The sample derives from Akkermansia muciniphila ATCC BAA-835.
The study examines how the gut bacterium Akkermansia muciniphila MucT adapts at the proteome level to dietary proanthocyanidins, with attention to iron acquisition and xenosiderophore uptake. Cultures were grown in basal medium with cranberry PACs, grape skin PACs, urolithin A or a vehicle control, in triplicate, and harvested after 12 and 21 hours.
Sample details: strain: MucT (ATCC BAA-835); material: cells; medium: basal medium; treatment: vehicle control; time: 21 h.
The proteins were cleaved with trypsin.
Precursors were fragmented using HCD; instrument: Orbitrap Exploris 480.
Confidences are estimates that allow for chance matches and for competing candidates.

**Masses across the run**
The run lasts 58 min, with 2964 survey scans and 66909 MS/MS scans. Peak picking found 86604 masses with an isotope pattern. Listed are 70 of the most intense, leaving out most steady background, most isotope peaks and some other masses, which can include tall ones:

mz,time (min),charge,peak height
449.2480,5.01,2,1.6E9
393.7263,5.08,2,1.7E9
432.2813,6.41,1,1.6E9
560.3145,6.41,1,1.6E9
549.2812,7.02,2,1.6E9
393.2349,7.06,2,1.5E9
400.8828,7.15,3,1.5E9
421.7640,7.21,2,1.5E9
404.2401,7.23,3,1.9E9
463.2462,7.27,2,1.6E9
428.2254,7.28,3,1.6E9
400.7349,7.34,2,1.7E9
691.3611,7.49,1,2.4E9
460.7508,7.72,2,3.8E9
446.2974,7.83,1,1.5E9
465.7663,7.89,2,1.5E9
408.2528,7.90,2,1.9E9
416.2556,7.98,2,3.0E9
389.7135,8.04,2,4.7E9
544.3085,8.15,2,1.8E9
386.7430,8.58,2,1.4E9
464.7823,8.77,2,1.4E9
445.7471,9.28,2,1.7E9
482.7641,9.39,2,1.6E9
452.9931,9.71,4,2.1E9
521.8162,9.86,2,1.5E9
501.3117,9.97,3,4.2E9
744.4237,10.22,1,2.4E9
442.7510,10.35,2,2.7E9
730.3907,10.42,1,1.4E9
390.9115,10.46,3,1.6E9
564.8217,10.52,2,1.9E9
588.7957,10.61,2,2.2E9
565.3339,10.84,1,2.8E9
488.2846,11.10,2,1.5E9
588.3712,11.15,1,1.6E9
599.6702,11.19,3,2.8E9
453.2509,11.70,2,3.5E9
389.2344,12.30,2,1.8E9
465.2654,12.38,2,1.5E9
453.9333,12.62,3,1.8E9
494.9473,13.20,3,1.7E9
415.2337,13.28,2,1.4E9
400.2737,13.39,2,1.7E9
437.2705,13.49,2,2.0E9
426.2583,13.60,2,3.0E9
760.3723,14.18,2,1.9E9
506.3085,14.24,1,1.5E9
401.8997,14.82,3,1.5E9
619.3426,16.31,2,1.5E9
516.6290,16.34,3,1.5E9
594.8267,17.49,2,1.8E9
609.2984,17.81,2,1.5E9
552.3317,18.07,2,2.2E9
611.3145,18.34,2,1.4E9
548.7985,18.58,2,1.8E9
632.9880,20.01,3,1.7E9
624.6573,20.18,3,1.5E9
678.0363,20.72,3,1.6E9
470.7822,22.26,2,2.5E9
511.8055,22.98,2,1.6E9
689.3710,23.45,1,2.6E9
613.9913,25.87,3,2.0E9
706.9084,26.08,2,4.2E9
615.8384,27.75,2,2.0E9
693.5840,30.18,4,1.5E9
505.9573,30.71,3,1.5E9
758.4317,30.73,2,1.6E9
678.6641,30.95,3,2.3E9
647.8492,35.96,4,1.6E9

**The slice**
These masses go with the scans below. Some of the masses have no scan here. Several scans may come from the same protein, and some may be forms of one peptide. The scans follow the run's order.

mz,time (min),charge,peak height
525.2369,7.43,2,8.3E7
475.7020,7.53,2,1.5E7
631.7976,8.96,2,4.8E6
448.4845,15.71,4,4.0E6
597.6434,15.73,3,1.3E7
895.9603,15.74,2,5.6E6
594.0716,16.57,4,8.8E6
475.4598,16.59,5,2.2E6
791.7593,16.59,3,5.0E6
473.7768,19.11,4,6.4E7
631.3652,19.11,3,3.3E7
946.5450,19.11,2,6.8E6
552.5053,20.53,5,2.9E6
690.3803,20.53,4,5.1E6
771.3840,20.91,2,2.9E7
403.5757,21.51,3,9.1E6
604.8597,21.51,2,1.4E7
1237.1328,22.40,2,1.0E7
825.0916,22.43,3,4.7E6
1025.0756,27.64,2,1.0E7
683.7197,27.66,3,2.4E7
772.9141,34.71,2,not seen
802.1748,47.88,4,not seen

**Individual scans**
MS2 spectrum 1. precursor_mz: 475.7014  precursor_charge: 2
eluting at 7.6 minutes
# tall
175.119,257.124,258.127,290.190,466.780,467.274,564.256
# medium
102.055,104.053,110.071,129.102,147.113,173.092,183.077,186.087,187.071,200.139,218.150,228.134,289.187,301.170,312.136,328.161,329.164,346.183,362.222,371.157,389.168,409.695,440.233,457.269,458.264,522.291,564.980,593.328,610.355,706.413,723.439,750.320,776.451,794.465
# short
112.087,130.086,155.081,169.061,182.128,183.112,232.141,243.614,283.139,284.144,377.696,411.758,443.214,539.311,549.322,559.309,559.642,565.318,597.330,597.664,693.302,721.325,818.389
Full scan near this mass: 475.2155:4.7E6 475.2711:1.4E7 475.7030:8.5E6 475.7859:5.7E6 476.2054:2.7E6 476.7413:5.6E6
Likeliest peptide: EAGESMNGR (0.90)
Fragment annotation: a(1) (102.055); immonium M (104.053); immonium R-17 (112.087); a(2) (173.092); y(1) (175.119); b(2)-18 (183.077); y(2) (232.141); y(3) (346.183); y(5) (564.256); y(6) (693.302); y(7) (750.320)

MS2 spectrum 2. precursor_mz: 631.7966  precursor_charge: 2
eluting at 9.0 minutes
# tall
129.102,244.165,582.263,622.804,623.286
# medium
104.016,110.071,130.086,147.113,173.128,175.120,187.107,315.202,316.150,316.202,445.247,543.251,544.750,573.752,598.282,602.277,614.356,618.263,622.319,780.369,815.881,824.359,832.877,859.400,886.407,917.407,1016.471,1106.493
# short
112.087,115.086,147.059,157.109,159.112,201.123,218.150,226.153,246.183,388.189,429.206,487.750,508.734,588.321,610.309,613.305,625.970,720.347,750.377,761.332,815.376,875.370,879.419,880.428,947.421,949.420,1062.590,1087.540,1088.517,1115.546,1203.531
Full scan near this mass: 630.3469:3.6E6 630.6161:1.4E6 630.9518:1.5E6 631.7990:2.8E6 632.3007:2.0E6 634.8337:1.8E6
Likeliest peptide: REAGESMNGRGV (0.90)
Fragment annotation: immonium R-17 (112.087); b(5) (543.251); b(10)^2+ (544.750); parent-17^2+ (623.286); y(7) (720.347); b(7) (761.332); b(8) (875.370); y(11) (1106.493)

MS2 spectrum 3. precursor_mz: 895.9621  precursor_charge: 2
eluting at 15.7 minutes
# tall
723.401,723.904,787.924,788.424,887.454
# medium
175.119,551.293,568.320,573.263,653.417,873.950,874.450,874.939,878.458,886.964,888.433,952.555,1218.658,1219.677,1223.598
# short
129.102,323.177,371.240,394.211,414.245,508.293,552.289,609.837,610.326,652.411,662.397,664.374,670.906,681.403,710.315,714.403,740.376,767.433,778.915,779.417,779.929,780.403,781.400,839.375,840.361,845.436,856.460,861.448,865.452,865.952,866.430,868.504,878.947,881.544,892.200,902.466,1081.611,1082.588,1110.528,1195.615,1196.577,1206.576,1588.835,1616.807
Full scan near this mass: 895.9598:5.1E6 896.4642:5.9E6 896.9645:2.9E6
Likeliest peptide: TDEARHEASILPGPAAR (0.99)
Fragment annotation: y(1) (175.119); int PGPAA (394.211); y(4) (414.245); y(6)-17 (551.293); y(6) (568.320); b(5) (573.263); y(12)^2+ (609.837); y(7)-17 (664.374); y(7) (681.403); b(6) (710.315); y(14)-18^2+ (714.403); y(14)^2+ (723.401); y(14)^2+ iso1 (723.904); y(15)-18^2+ (778.915); y(15)-17^2+ (779.417); y(15)^2+ (787.924); y(15)^2+ iso1 (788.424); b(7) (839.375); y(16)^2+ (845.436); parent-18^2+ (886.964); parent-17^2+ (887.454); y(10) (952.555); y(11) (1081.611); b(10) (1110.528); b(11)-17 (1206.576); y(12) (1218.658); b(11) (1223.598); b(16) (1616.807)

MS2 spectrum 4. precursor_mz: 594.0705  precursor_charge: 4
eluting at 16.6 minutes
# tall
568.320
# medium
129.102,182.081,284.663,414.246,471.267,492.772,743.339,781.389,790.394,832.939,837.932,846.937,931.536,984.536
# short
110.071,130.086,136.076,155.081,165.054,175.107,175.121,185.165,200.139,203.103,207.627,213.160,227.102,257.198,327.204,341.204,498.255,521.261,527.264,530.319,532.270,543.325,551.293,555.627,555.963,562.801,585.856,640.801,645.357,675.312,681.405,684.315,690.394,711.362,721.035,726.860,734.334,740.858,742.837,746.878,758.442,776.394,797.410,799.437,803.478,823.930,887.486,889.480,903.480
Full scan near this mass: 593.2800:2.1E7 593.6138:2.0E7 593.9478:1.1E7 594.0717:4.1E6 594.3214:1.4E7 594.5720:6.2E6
Compared with scan 3, this peptide measures about 582.34 Da heavier. The peaks in common include that scan's y(1), y(4), y(6) and y(7).
Likeliest peptide: LVNAGKTDEARHEASILPGPAAR (0.99)
Fragment annotation: immonium H (110.071); int PG (155.081); y(1) (175.121); a(2) (185.165); y(4)^2+ (207.627); b(2) (213.160); y(6)^2+ (284.663); b(3) (327.204); y(7)^2+ (341.204); y(4) (414.246); y(5) (471.267); b(14)^3+ (498.255); b(15)^3+ (527.264); y(6)-17 (551.293); y(6) (568.320); y(7) (681.405); b(13)^2+ (711.362); y(21)^3+ (721.035); b(14)^2+ (746.878); b(15)-18^2+ (781.389); b(15)^2+ (790.394); b(8) (799.437); b(16)-18^2+ (837.932); b(16)^2+ (846.937); b(17)^2+ (903.480)
Likely also present: KKQLFPAISR/2 at m/z 594.37, with b(2) (257.198); y(5) (543.325); y(6) (690.394); y(7) (803.478); y(8) (931.536)

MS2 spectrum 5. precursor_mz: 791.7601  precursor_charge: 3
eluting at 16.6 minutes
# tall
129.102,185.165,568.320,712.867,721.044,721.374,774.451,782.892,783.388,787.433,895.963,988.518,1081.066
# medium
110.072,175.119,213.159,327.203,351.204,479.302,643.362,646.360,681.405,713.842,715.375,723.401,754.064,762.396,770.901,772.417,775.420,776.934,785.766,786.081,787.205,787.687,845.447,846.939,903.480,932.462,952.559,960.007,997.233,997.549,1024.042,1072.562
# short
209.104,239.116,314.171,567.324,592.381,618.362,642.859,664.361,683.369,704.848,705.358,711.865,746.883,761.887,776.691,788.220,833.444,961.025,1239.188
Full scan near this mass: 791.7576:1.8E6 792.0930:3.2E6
Same neutral mass as scan 4, in a different charge state and at about the same time. Shared peaks include scan 4's b(3), b(14)^2+, b(16)^2+, b(17)^2+, y(1), y(6), y(7) and y(21)^3+.
Likeliest peptide: LVNAGKTDEARHEASILPGPAAR (0.99)
Fragment annotation: immonium H (110.072); y(1) (175.119); a(2) (185.165); b(2) (213.159); b(3) (327.203); y(6) (568.320); y(7) (681.405); y(21)^3+ (721.044); y(21)^3+ iso1 (721.374); y(14)^2+ (723.401); b(14)^2+ (746.883); y(22)^3+ (754.064); parent-18^3+ (785.766); parent-17^3+ (786.081); y(16)^2+ (845.447); b(16)^2+ (846.939); y(17)^2+ (895.963); b(17)^2+ (903.480); y(10) (952.559); y(18)^2+ (960.007); y(19)^2+ (988.518); y(20)^2+ (1024.042); y(21)^2+ (1081.066)

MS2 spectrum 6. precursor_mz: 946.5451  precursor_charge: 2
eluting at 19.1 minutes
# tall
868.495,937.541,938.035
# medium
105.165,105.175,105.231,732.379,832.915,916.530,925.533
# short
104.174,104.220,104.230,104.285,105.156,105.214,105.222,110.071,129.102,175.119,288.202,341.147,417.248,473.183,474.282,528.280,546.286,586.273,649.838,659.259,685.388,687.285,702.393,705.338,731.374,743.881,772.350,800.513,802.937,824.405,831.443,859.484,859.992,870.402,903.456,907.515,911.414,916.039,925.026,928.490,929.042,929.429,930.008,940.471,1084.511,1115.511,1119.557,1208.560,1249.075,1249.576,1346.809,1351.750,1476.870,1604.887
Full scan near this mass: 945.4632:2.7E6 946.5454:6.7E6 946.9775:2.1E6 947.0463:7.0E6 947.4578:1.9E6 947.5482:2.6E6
Likeliest peptide: VVSSVLAHAGLRREELR (0.90)
Fragment annotation: immonium H (110.071); y(1) (175.119); y(2) (288.202); y(3) (417.248); y(4)-18 (528.280); y(4) (546.286); y(5) (702.393); b(15)^2+ (802.937); b(16)^2+ (859.484); b(16)^2+ iso1 (859.992); parent-18^2+ (937.541); parent-17^2+ (938.035); b(13) (1346.809); b(15) (1604.887)

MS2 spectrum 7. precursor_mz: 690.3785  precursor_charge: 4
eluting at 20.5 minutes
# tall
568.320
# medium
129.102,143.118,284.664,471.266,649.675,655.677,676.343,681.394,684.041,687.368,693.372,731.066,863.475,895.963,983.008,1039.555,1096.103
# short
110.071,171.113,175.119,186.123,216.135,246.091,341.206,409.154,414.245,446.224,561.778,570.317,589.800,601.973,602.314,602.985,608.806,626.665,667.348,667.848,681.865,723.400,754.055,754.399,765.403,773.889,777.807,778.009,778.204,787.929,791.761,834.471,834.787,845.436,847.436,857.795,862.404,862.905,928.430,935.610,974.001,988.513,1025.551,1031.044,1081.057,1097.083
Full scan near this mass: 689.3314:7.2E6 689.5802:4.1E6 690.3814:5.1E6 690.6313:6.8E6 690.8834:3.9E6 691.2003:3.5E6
Compared with scan 5, the neutral mass is about 385.23 Da heavier. Shared peaks include that scan's y(1), y(6), y(14)^2+, y(16)^2+, y(17)^2+, y(19)^2+, y(21)^2+ and y(22)^3+. Shifted by that mass, divided by the ion's charge: scan 5's b(16)^2+ to 1039.555 (b(20)^2+ here), b(17)^2+ to 1096.103 (b(21)^2+ here).
Likeliest peptide: GISKLVNAGKTDEARHEASILPGPAAR (0.99)
Fragment annotation: immonium H (110.071); a(2) (143.118); b(2) (171.113); y(1) (175.119); int GK (186.123); int SK (216.135); y(6)^2+ (284.664); y(7)^2+ (341.206); y(4) (414.245); y(5) (471.266); y(6) (568.320); b(17)^3+ (602.985); b(18)^3+ (626.665); b(19)^3+ (655.677); b(20)^3+ (693.372); y(14)^2+ (723.400); b(21)^3+ (731.066); y(22)^3+ (754.055); y(15)^2+ (787.929); y(23)^3+ (791.761); y(16)^2+ (845.436); y(25)^3+ (863.475); y(17)^2+ (895.963); b(19)-18^2+ (974.001); b(19)^2+ (983.008); y(19)^2+ (988.513); b(20)-17^2+ (1031.044); b(20)^2+ (1039.555); y(21)^2+ (1081.057); b(21)^2+ (1096.103)

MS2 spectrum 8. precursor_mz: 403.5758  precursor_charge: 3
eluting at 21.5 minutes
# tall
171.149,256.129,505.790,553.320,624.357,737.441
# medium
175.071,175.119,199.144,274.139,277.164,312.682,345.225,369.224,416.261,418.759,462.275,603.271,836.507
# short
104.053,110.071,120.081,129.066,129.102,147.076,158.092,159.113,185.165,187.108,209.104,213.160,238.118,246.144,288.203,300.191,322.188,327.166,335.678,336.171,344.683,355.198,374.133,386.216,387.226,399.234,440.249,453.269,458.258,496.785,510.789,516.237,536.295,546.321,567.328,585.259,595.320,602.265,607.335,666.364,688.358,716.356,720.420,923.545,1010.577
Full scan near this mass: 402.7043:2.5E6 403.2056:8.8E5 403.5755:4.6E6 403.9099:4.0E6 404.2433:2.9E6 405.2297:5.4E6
Likeliest peptide: VVSSVLAHAGLR (0.99)
Fragment annotation: immonium H (110.071); int AG (129.066); int SS-28 (147.076); y(1)-17 (158.092); int VS-28 (159.113); a(2) (171.149); int SS (175.071); y(1) (175.119); int VL-28 (185.165); int VS (187.108); b(2) (199.144); int AH (209.104); int VL (213.160); int VSS-18 (256.129); int VSS (274.139); y(5)^2+ (277.164); y(2) (288.203); int SVL (300.191); y(6)^2+ (312.682); int LAH (322.188); y(3) (345.225); b(4)-18 (355.198); y(7)^2+ (369.224); int SSVL (387.226); y(4)-17 (399.234); y(4) (416.261); y(8)^2+ (418.759); y(9)-18^2+ (453.269); y(9)^2+ (462.275); y(10)-18^2+ (496.785); y(10)^2+ (505.790); y(5)-17 (536.295); y(11)-18^2+ (546.321); y(5) (553.320); y(6)-17 (607.335); y(6) (624.357); y(7)-17 (720.420); y(7) (737.441); y(8) (836.507); y(9) (923.545); y(10) (1010.577)

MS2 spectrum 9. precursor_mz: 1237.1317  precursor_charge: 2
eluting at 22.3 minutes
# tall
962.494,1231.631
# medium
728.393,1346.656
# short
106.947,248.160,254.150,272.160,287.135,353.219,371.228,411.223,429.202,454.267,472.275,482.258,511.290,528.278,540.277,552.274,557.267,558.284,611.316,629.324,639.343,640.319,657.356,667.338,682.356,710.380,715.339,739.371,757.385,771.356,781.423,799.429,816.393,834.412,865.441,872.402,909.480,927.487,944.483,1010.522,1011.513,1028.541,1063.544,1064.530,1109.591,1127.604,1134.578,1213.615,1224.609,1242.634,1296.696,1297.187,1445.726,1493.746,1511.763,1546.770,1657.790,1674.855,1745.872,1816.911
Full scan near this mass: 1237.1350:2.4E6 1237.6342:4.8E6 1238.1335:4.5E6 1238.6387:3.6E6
Likeliest peptide: AVTVTGQAAQTVDPATPPTGQAYTK (0.99)
Fragment annotation: y(2) (248.160); b(3)-18 (254.150); b(3) (272.160); int TGQ (287.135); b(4)-18 (353.219); b(4) (371.228); y(3) (411.223); b(5)-18 (454.267); b(5) (472.275); y(4) (482.258); b(6)-18 (511.290); int PPTGQA (552.274); b(7)-18 (639.343); b(7) (657.356); y(6) (667.338); b(8)-18 (710.380); b(8) (728.393); b(9)-18 (781.423); b(9) (799.429); y(8) (865.441); b(10)-18 (909.480); b(10) (927.487); y(9)-18 (944.483); y(9) (962.494); b(11)-18 (1010.522); b(11)-17 (1011.513); b(11) (1028.541); y(10) (1063.544); b(12)-18 (1109.591); b(12) (1127.604); y(11) (1134.578); y(12)-18 (1213.615); b(13)-18 (1224.609); y(12) (1231.631); b(13) (1242.634); y(13) (1346.656); y(14) (1445.726); b(16)-18 (1493.746); b(16) (1511.763); y(15) (1546.770); y(16)-17 (1657.790); y(17) (1745.872); y(18) (1816.911)

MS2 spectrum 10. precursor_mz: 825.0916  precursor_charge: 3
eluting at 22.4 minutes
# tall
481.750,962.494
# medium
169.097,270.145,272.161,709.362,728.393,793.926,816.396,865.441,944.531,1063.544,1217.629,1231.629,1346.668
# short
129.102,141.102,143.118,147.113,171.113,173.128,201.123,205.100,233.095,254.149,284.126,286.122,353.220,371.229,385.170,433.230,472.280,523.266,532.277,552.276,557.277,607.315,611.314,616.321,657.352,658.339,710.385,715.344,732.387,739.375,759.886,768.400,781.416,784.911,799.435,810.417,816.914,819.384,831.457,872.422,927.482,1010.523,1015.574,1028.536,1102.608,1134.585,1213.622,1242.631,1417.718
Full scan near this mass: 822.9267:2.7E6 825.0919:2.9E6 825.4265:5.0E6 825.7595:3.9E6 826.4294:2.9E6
The same neutral mass as scan 9, in a different charge state and at about the same time. Shared peaks include that scan's b(11), b(13), y(8), y(9), y(10), y(11), y(12) and y(13).
Likeliest peptide: AVTVTGQAAQTVDPATPPTGQAYTK (0.99)
Fragment annotation: y(1)-18 (129.102); int PA-28 (141.102); a(2) (143.118); y(1) (147.113); int PA (169.097); b(2) (171.113); int VT-28 (173.128); int VT (201.123); b(3)-18 (254.149); int PAT (270.145); b(3) (272.161); int DPA (284.126); b(4)-18 (353.220); b(4) (371.229); int DPAT (385.170); y(8)^2+ (433.230); b(5) (472.280); y(9)^2+ (481.750); y(10)-18^2+ (523.266); y(10)^2+ (532.277); int PPTGQA (552.276); y(12)-18^2+ (607.315); y(12)^2+ (616.321); b(7) (657.352); b(8)-18 (710.385); b(8) (728.393); y(7) (768.400); b(9)-18 (781.416); b(9) (799.435); y(8) (865.441); b(10) (927.482); y(9) (962.494); b(11)-18 (1010.523); b(11) (1028.536); y(10) (1063.544); y(11) (1134.585); y(12)-18 (1213.622); y(12) (1231.629); b(13) (1242.631); y(13) (1346.668)
Likely also present: MTAEDSALVNEVKDK/2 at m/z 825.41, with b(2) (233.095); y(6) (732.387); y(7) (831.457); y(9) (1015.574); y(10) (1102.608); y(13) (1417.718)

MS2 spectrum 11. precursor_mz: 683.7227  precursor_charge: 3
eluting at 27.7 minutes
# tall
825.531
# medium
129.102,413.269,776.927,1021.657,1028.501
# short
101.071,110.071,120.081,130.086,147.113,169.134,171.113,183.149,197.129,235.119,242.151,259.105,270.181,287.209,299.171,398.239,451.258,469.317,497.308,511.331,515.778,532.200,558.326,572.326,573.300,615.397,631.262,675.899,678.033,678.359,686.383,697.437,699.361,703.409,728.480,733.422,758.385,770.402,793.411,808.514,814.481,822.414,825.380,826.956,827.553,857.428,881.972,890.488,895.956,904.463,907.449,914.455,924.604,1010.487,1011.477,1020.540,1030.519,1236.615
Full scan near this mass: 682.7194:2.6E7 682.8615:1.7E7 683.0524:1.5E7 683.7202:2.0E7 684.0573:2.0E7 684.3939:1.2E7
Likeliest peptide: VGIQVSDASGNPVPLAQLRK (0.99)
Fragment annotation: immonium Q (101.071); a(2) (129.102); y(1)-17 (130.086); y(1) (147.113); int PV-28 (169.134); int GI (171.113); int PV (197.129); int IQ (242.151); int SGN (259.105); b(3) (270.181); int GIQ (299.171); b(4) (398.239); y(7)^2+ (413.269); a(5) (469.317); b(5) (497.308); y(9)^2+ (511.331); y(5) (615.397); y(13)^2+ (675.899); parent-17^3+ (678.033); b(7) (699.361); y(6) (728.480); y(14)^2+ (733.422); b(8) (770.402); y(15)^2+ (776.927); y(7)-17 (808.514); y(7) (825.531); b(9) (857.428); y(17)-17^2+ (881.972); y(17)^2+ (890.488); b(10) (914.455); y(8) (924.604); b(11)-18 (1010.487); b(11)-17 (1011.477); y(9) (1021.657); b(11) (1028.501)
Likely also present: SLRTDLKSELNEEQFIK/3 at m/z 684.03, with b(5) (573.300); b(6) (686.383); y(6) (793.411); b(7) (814.481); y(7) (907.449); y(8) (1020.540); y(10) (1236.615)

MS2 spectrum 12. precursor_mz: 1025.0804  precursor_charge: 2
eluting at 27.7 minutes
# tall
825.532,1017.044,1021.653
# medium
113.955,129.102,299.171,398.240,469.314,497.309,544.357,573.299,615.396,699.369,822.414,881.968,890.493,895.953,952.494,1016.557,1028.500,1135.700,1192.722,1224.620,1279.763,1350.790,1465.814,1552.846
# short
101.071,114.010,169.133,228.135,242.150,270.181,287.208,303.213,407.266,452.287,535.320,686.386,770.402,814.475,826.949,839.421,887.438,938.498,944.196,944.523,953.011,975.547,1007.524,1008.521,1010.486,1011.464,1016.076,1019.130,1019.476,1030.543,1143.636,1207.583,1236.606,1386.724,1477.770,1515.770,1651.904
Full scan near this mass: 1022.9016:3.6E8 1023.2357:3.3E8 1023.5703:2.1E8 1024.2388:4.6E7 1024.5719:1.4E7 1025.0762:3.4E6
The same neutral mass as scan 11, at another charge and at about the same time. Shared peaks include scan 11's b(5), b(7), b(8), b(11), y(5), y(7), y(9) and y(17)^2+.
Likeliest peptide: VGIQVSDASGNPVPLAQLRK (0.99)
Fragment annotation: immonium Q (101.071); a(2) (129.102); int QV (228.135); int IQ (242.150); b(3) (270.181); int GIQ (299.171); y(2) (303.213); b(4) (398.240); a(5) (469.314); b(5) (497.309); y(4) (544.357); y(5) (615.396); b(7) (699.369); b(8) (770.402); y(7) (825.532); b(9)-18 (839.421); y(17)-17^2+ (881.968); y(17)^2+ (890.493); y(19)^2+ (975.547); b(11)-18 (1010.486); b(11)-17 (1011.464); parent-18^2+ (1016.076); parent-17^2+ (1016.557); y(9) (1021.653); b(11) (1028.500); y(10) (1135.700); y(11) (1192.722); b(13)-17 (1207.583); b(13) (1224.620); y(12) (1279.763); y(13) (1350.790); y(14) (1465.814); y(15) (1552.846); y(16) (1651.904)
Likely also present: SLRTDLKSELNEEQFIK/2 at m/z 1025.55, with y(3) (407.266); b(5) (573.299); b(6) (686.386); b(7) (814.475); b(10) (1143.636); y(10) (1236.606); b(12) (1386.724); b(13) (1515.770)

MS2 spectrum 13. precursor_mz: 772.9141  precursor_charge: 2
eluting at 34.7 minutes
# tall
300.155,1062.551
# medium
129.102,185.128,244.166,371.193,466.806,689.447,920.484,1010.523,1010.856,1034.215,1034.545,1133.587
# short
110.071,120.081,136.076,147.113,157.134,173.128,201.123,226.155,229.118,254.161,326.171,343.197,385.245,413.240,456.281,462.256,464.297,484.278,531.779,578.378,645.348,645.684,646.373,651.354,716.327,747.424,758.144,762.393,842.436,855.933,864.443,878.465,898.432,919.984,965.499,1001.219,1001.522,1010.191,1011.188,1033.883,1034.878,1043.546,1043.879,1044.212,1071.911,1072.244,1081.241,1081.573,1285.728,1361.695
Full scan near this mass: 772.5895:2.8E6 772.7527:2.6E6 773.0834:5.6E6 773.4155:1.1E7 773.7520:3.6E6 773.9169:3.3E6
Likeliest peptide: unidentified

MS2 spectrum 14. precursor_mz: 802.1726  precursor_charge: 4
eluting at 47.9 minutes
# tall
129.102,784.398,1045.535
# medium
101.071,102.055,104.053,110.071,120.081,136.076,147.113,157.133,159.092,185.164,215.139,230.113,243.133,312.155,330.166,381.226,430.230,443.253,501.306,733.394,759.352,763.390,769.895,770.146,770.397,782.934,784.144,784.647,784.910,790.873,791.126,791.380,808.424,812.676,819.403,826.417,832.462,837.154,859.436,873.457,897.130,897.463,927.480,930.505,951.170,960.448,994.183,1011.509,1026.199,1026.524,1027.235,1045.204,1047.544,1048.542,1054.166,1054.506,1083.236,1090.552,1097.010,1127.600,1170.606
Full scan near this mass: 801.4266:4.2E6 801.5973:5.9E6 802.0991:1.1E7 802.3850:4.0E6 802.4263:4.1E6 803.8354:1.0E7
Likeliest peptide: unassigned

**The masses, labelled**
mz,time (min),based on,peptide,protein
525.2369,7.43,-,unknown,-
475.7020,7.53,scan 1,EAGESMNGR,MotA/TolQ/ExbB proton channel (B2UMS3)
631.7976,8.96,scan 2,REAGESMNGRGV,MotA/TolQ/ExbB proton channel (B2UMS3)
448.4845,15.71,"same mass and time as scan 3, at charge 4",TDEARHEASILPGPAAR,MotA/TolQ/ExbB proton channel (B2UMS3)
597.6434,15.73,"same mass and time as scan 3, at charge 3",TDEARHEASILPGPAAR,MotA/TolQ/ExbB proton channel (B2UMS3)
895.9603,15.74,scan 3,TDEARHEASILPGPAAR,MotA/TolQ/ExbB proton channel (B2UMS3)
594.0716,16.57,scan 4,LVNAGKTDEARHEASILPGPAAR,MotA/TolQ/ExbB proton channel (B2UMS3)
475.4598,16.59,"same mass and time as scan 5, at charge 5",LVNAGKTDEARHEASILPGPAAR,MotA/TolQ/ExbB proton channel (B2UMS3)
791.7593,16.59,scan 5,LVNAGKTDEARHEASILPGPAAR,MotA/TolQ/ExbB proton channel (B2UMS3)
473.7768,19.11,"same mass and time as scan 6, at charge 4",VVSSVLAHAGLRREELR,MotA/TolQ/ExbB proton channel (B2UMS3)
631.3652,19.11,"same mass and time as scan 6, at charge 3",VVSSVLAHAGLRREELR,MotA/TolQ/ExbB proton channel (B2UMS3)
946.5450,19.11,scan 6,VVSSVLAHAGLRREELR,MotA/TolQ/ExbB proton channel (B2UMS3)
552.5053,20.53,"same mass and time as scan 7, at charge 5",GISKLVNAGKTDEARHEASILPGPAAR,MotA/TolQ/ExbB proton channel (B2UMS3)
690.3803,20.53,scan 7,GISKLVNAGKTDEARHEASILPGPAAR,MotA/TolQ/ExbB proton channel (B2UMS3)
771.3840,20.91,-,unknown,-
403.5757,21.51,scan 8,VVSSVLAHAGLR,MotA/TolQ/ExbB proton channel (B2UMS3)
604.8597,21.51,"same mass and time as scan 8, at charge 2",VVSSVLAHAGLR,MotA/TolQ/ExbB proton channel (B2UMS3)
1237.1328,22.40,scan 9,AVTVTGQAAQTVDPATPPTGQAYTK,Outer membrane autotransporter barrel domain protein (B2UPY9)
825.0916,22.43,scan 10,AVTVTGQAAQTVDPATPPTGQAYTK,Outer membrane autotransporter barrel domain protein (B2UPY9)
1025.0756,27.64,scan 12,VGIQVSDASGNPVPLAQLRK,Outer membrane autotransporter barrel domain protein (B2UPY9)
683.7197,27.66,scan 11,VGIQVSDASGNPVPLAQLRK,Outer membrane autotransporter barrel domain protein (B2UPY9)
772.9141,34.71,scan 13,unknown,-
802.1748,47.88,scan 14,unknown,-

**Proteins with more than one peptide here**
- Scans 1, 2, 3, 4, 5, 6, 7 and 8: 7 peptides of MotA/TolQ/ExbB proton channel (Amuc_0287, B2UMS3). These scans cover residues 46-89 and 205-216 of its 216 residues.
- Scans 9, 10, 11 and 12: 2 peptides of Outer membrane autotransporter barrel domain protein (Amuc_0687, B2UPY9). These scans cover residues 167-191 and 594-613 of its 1044 residues.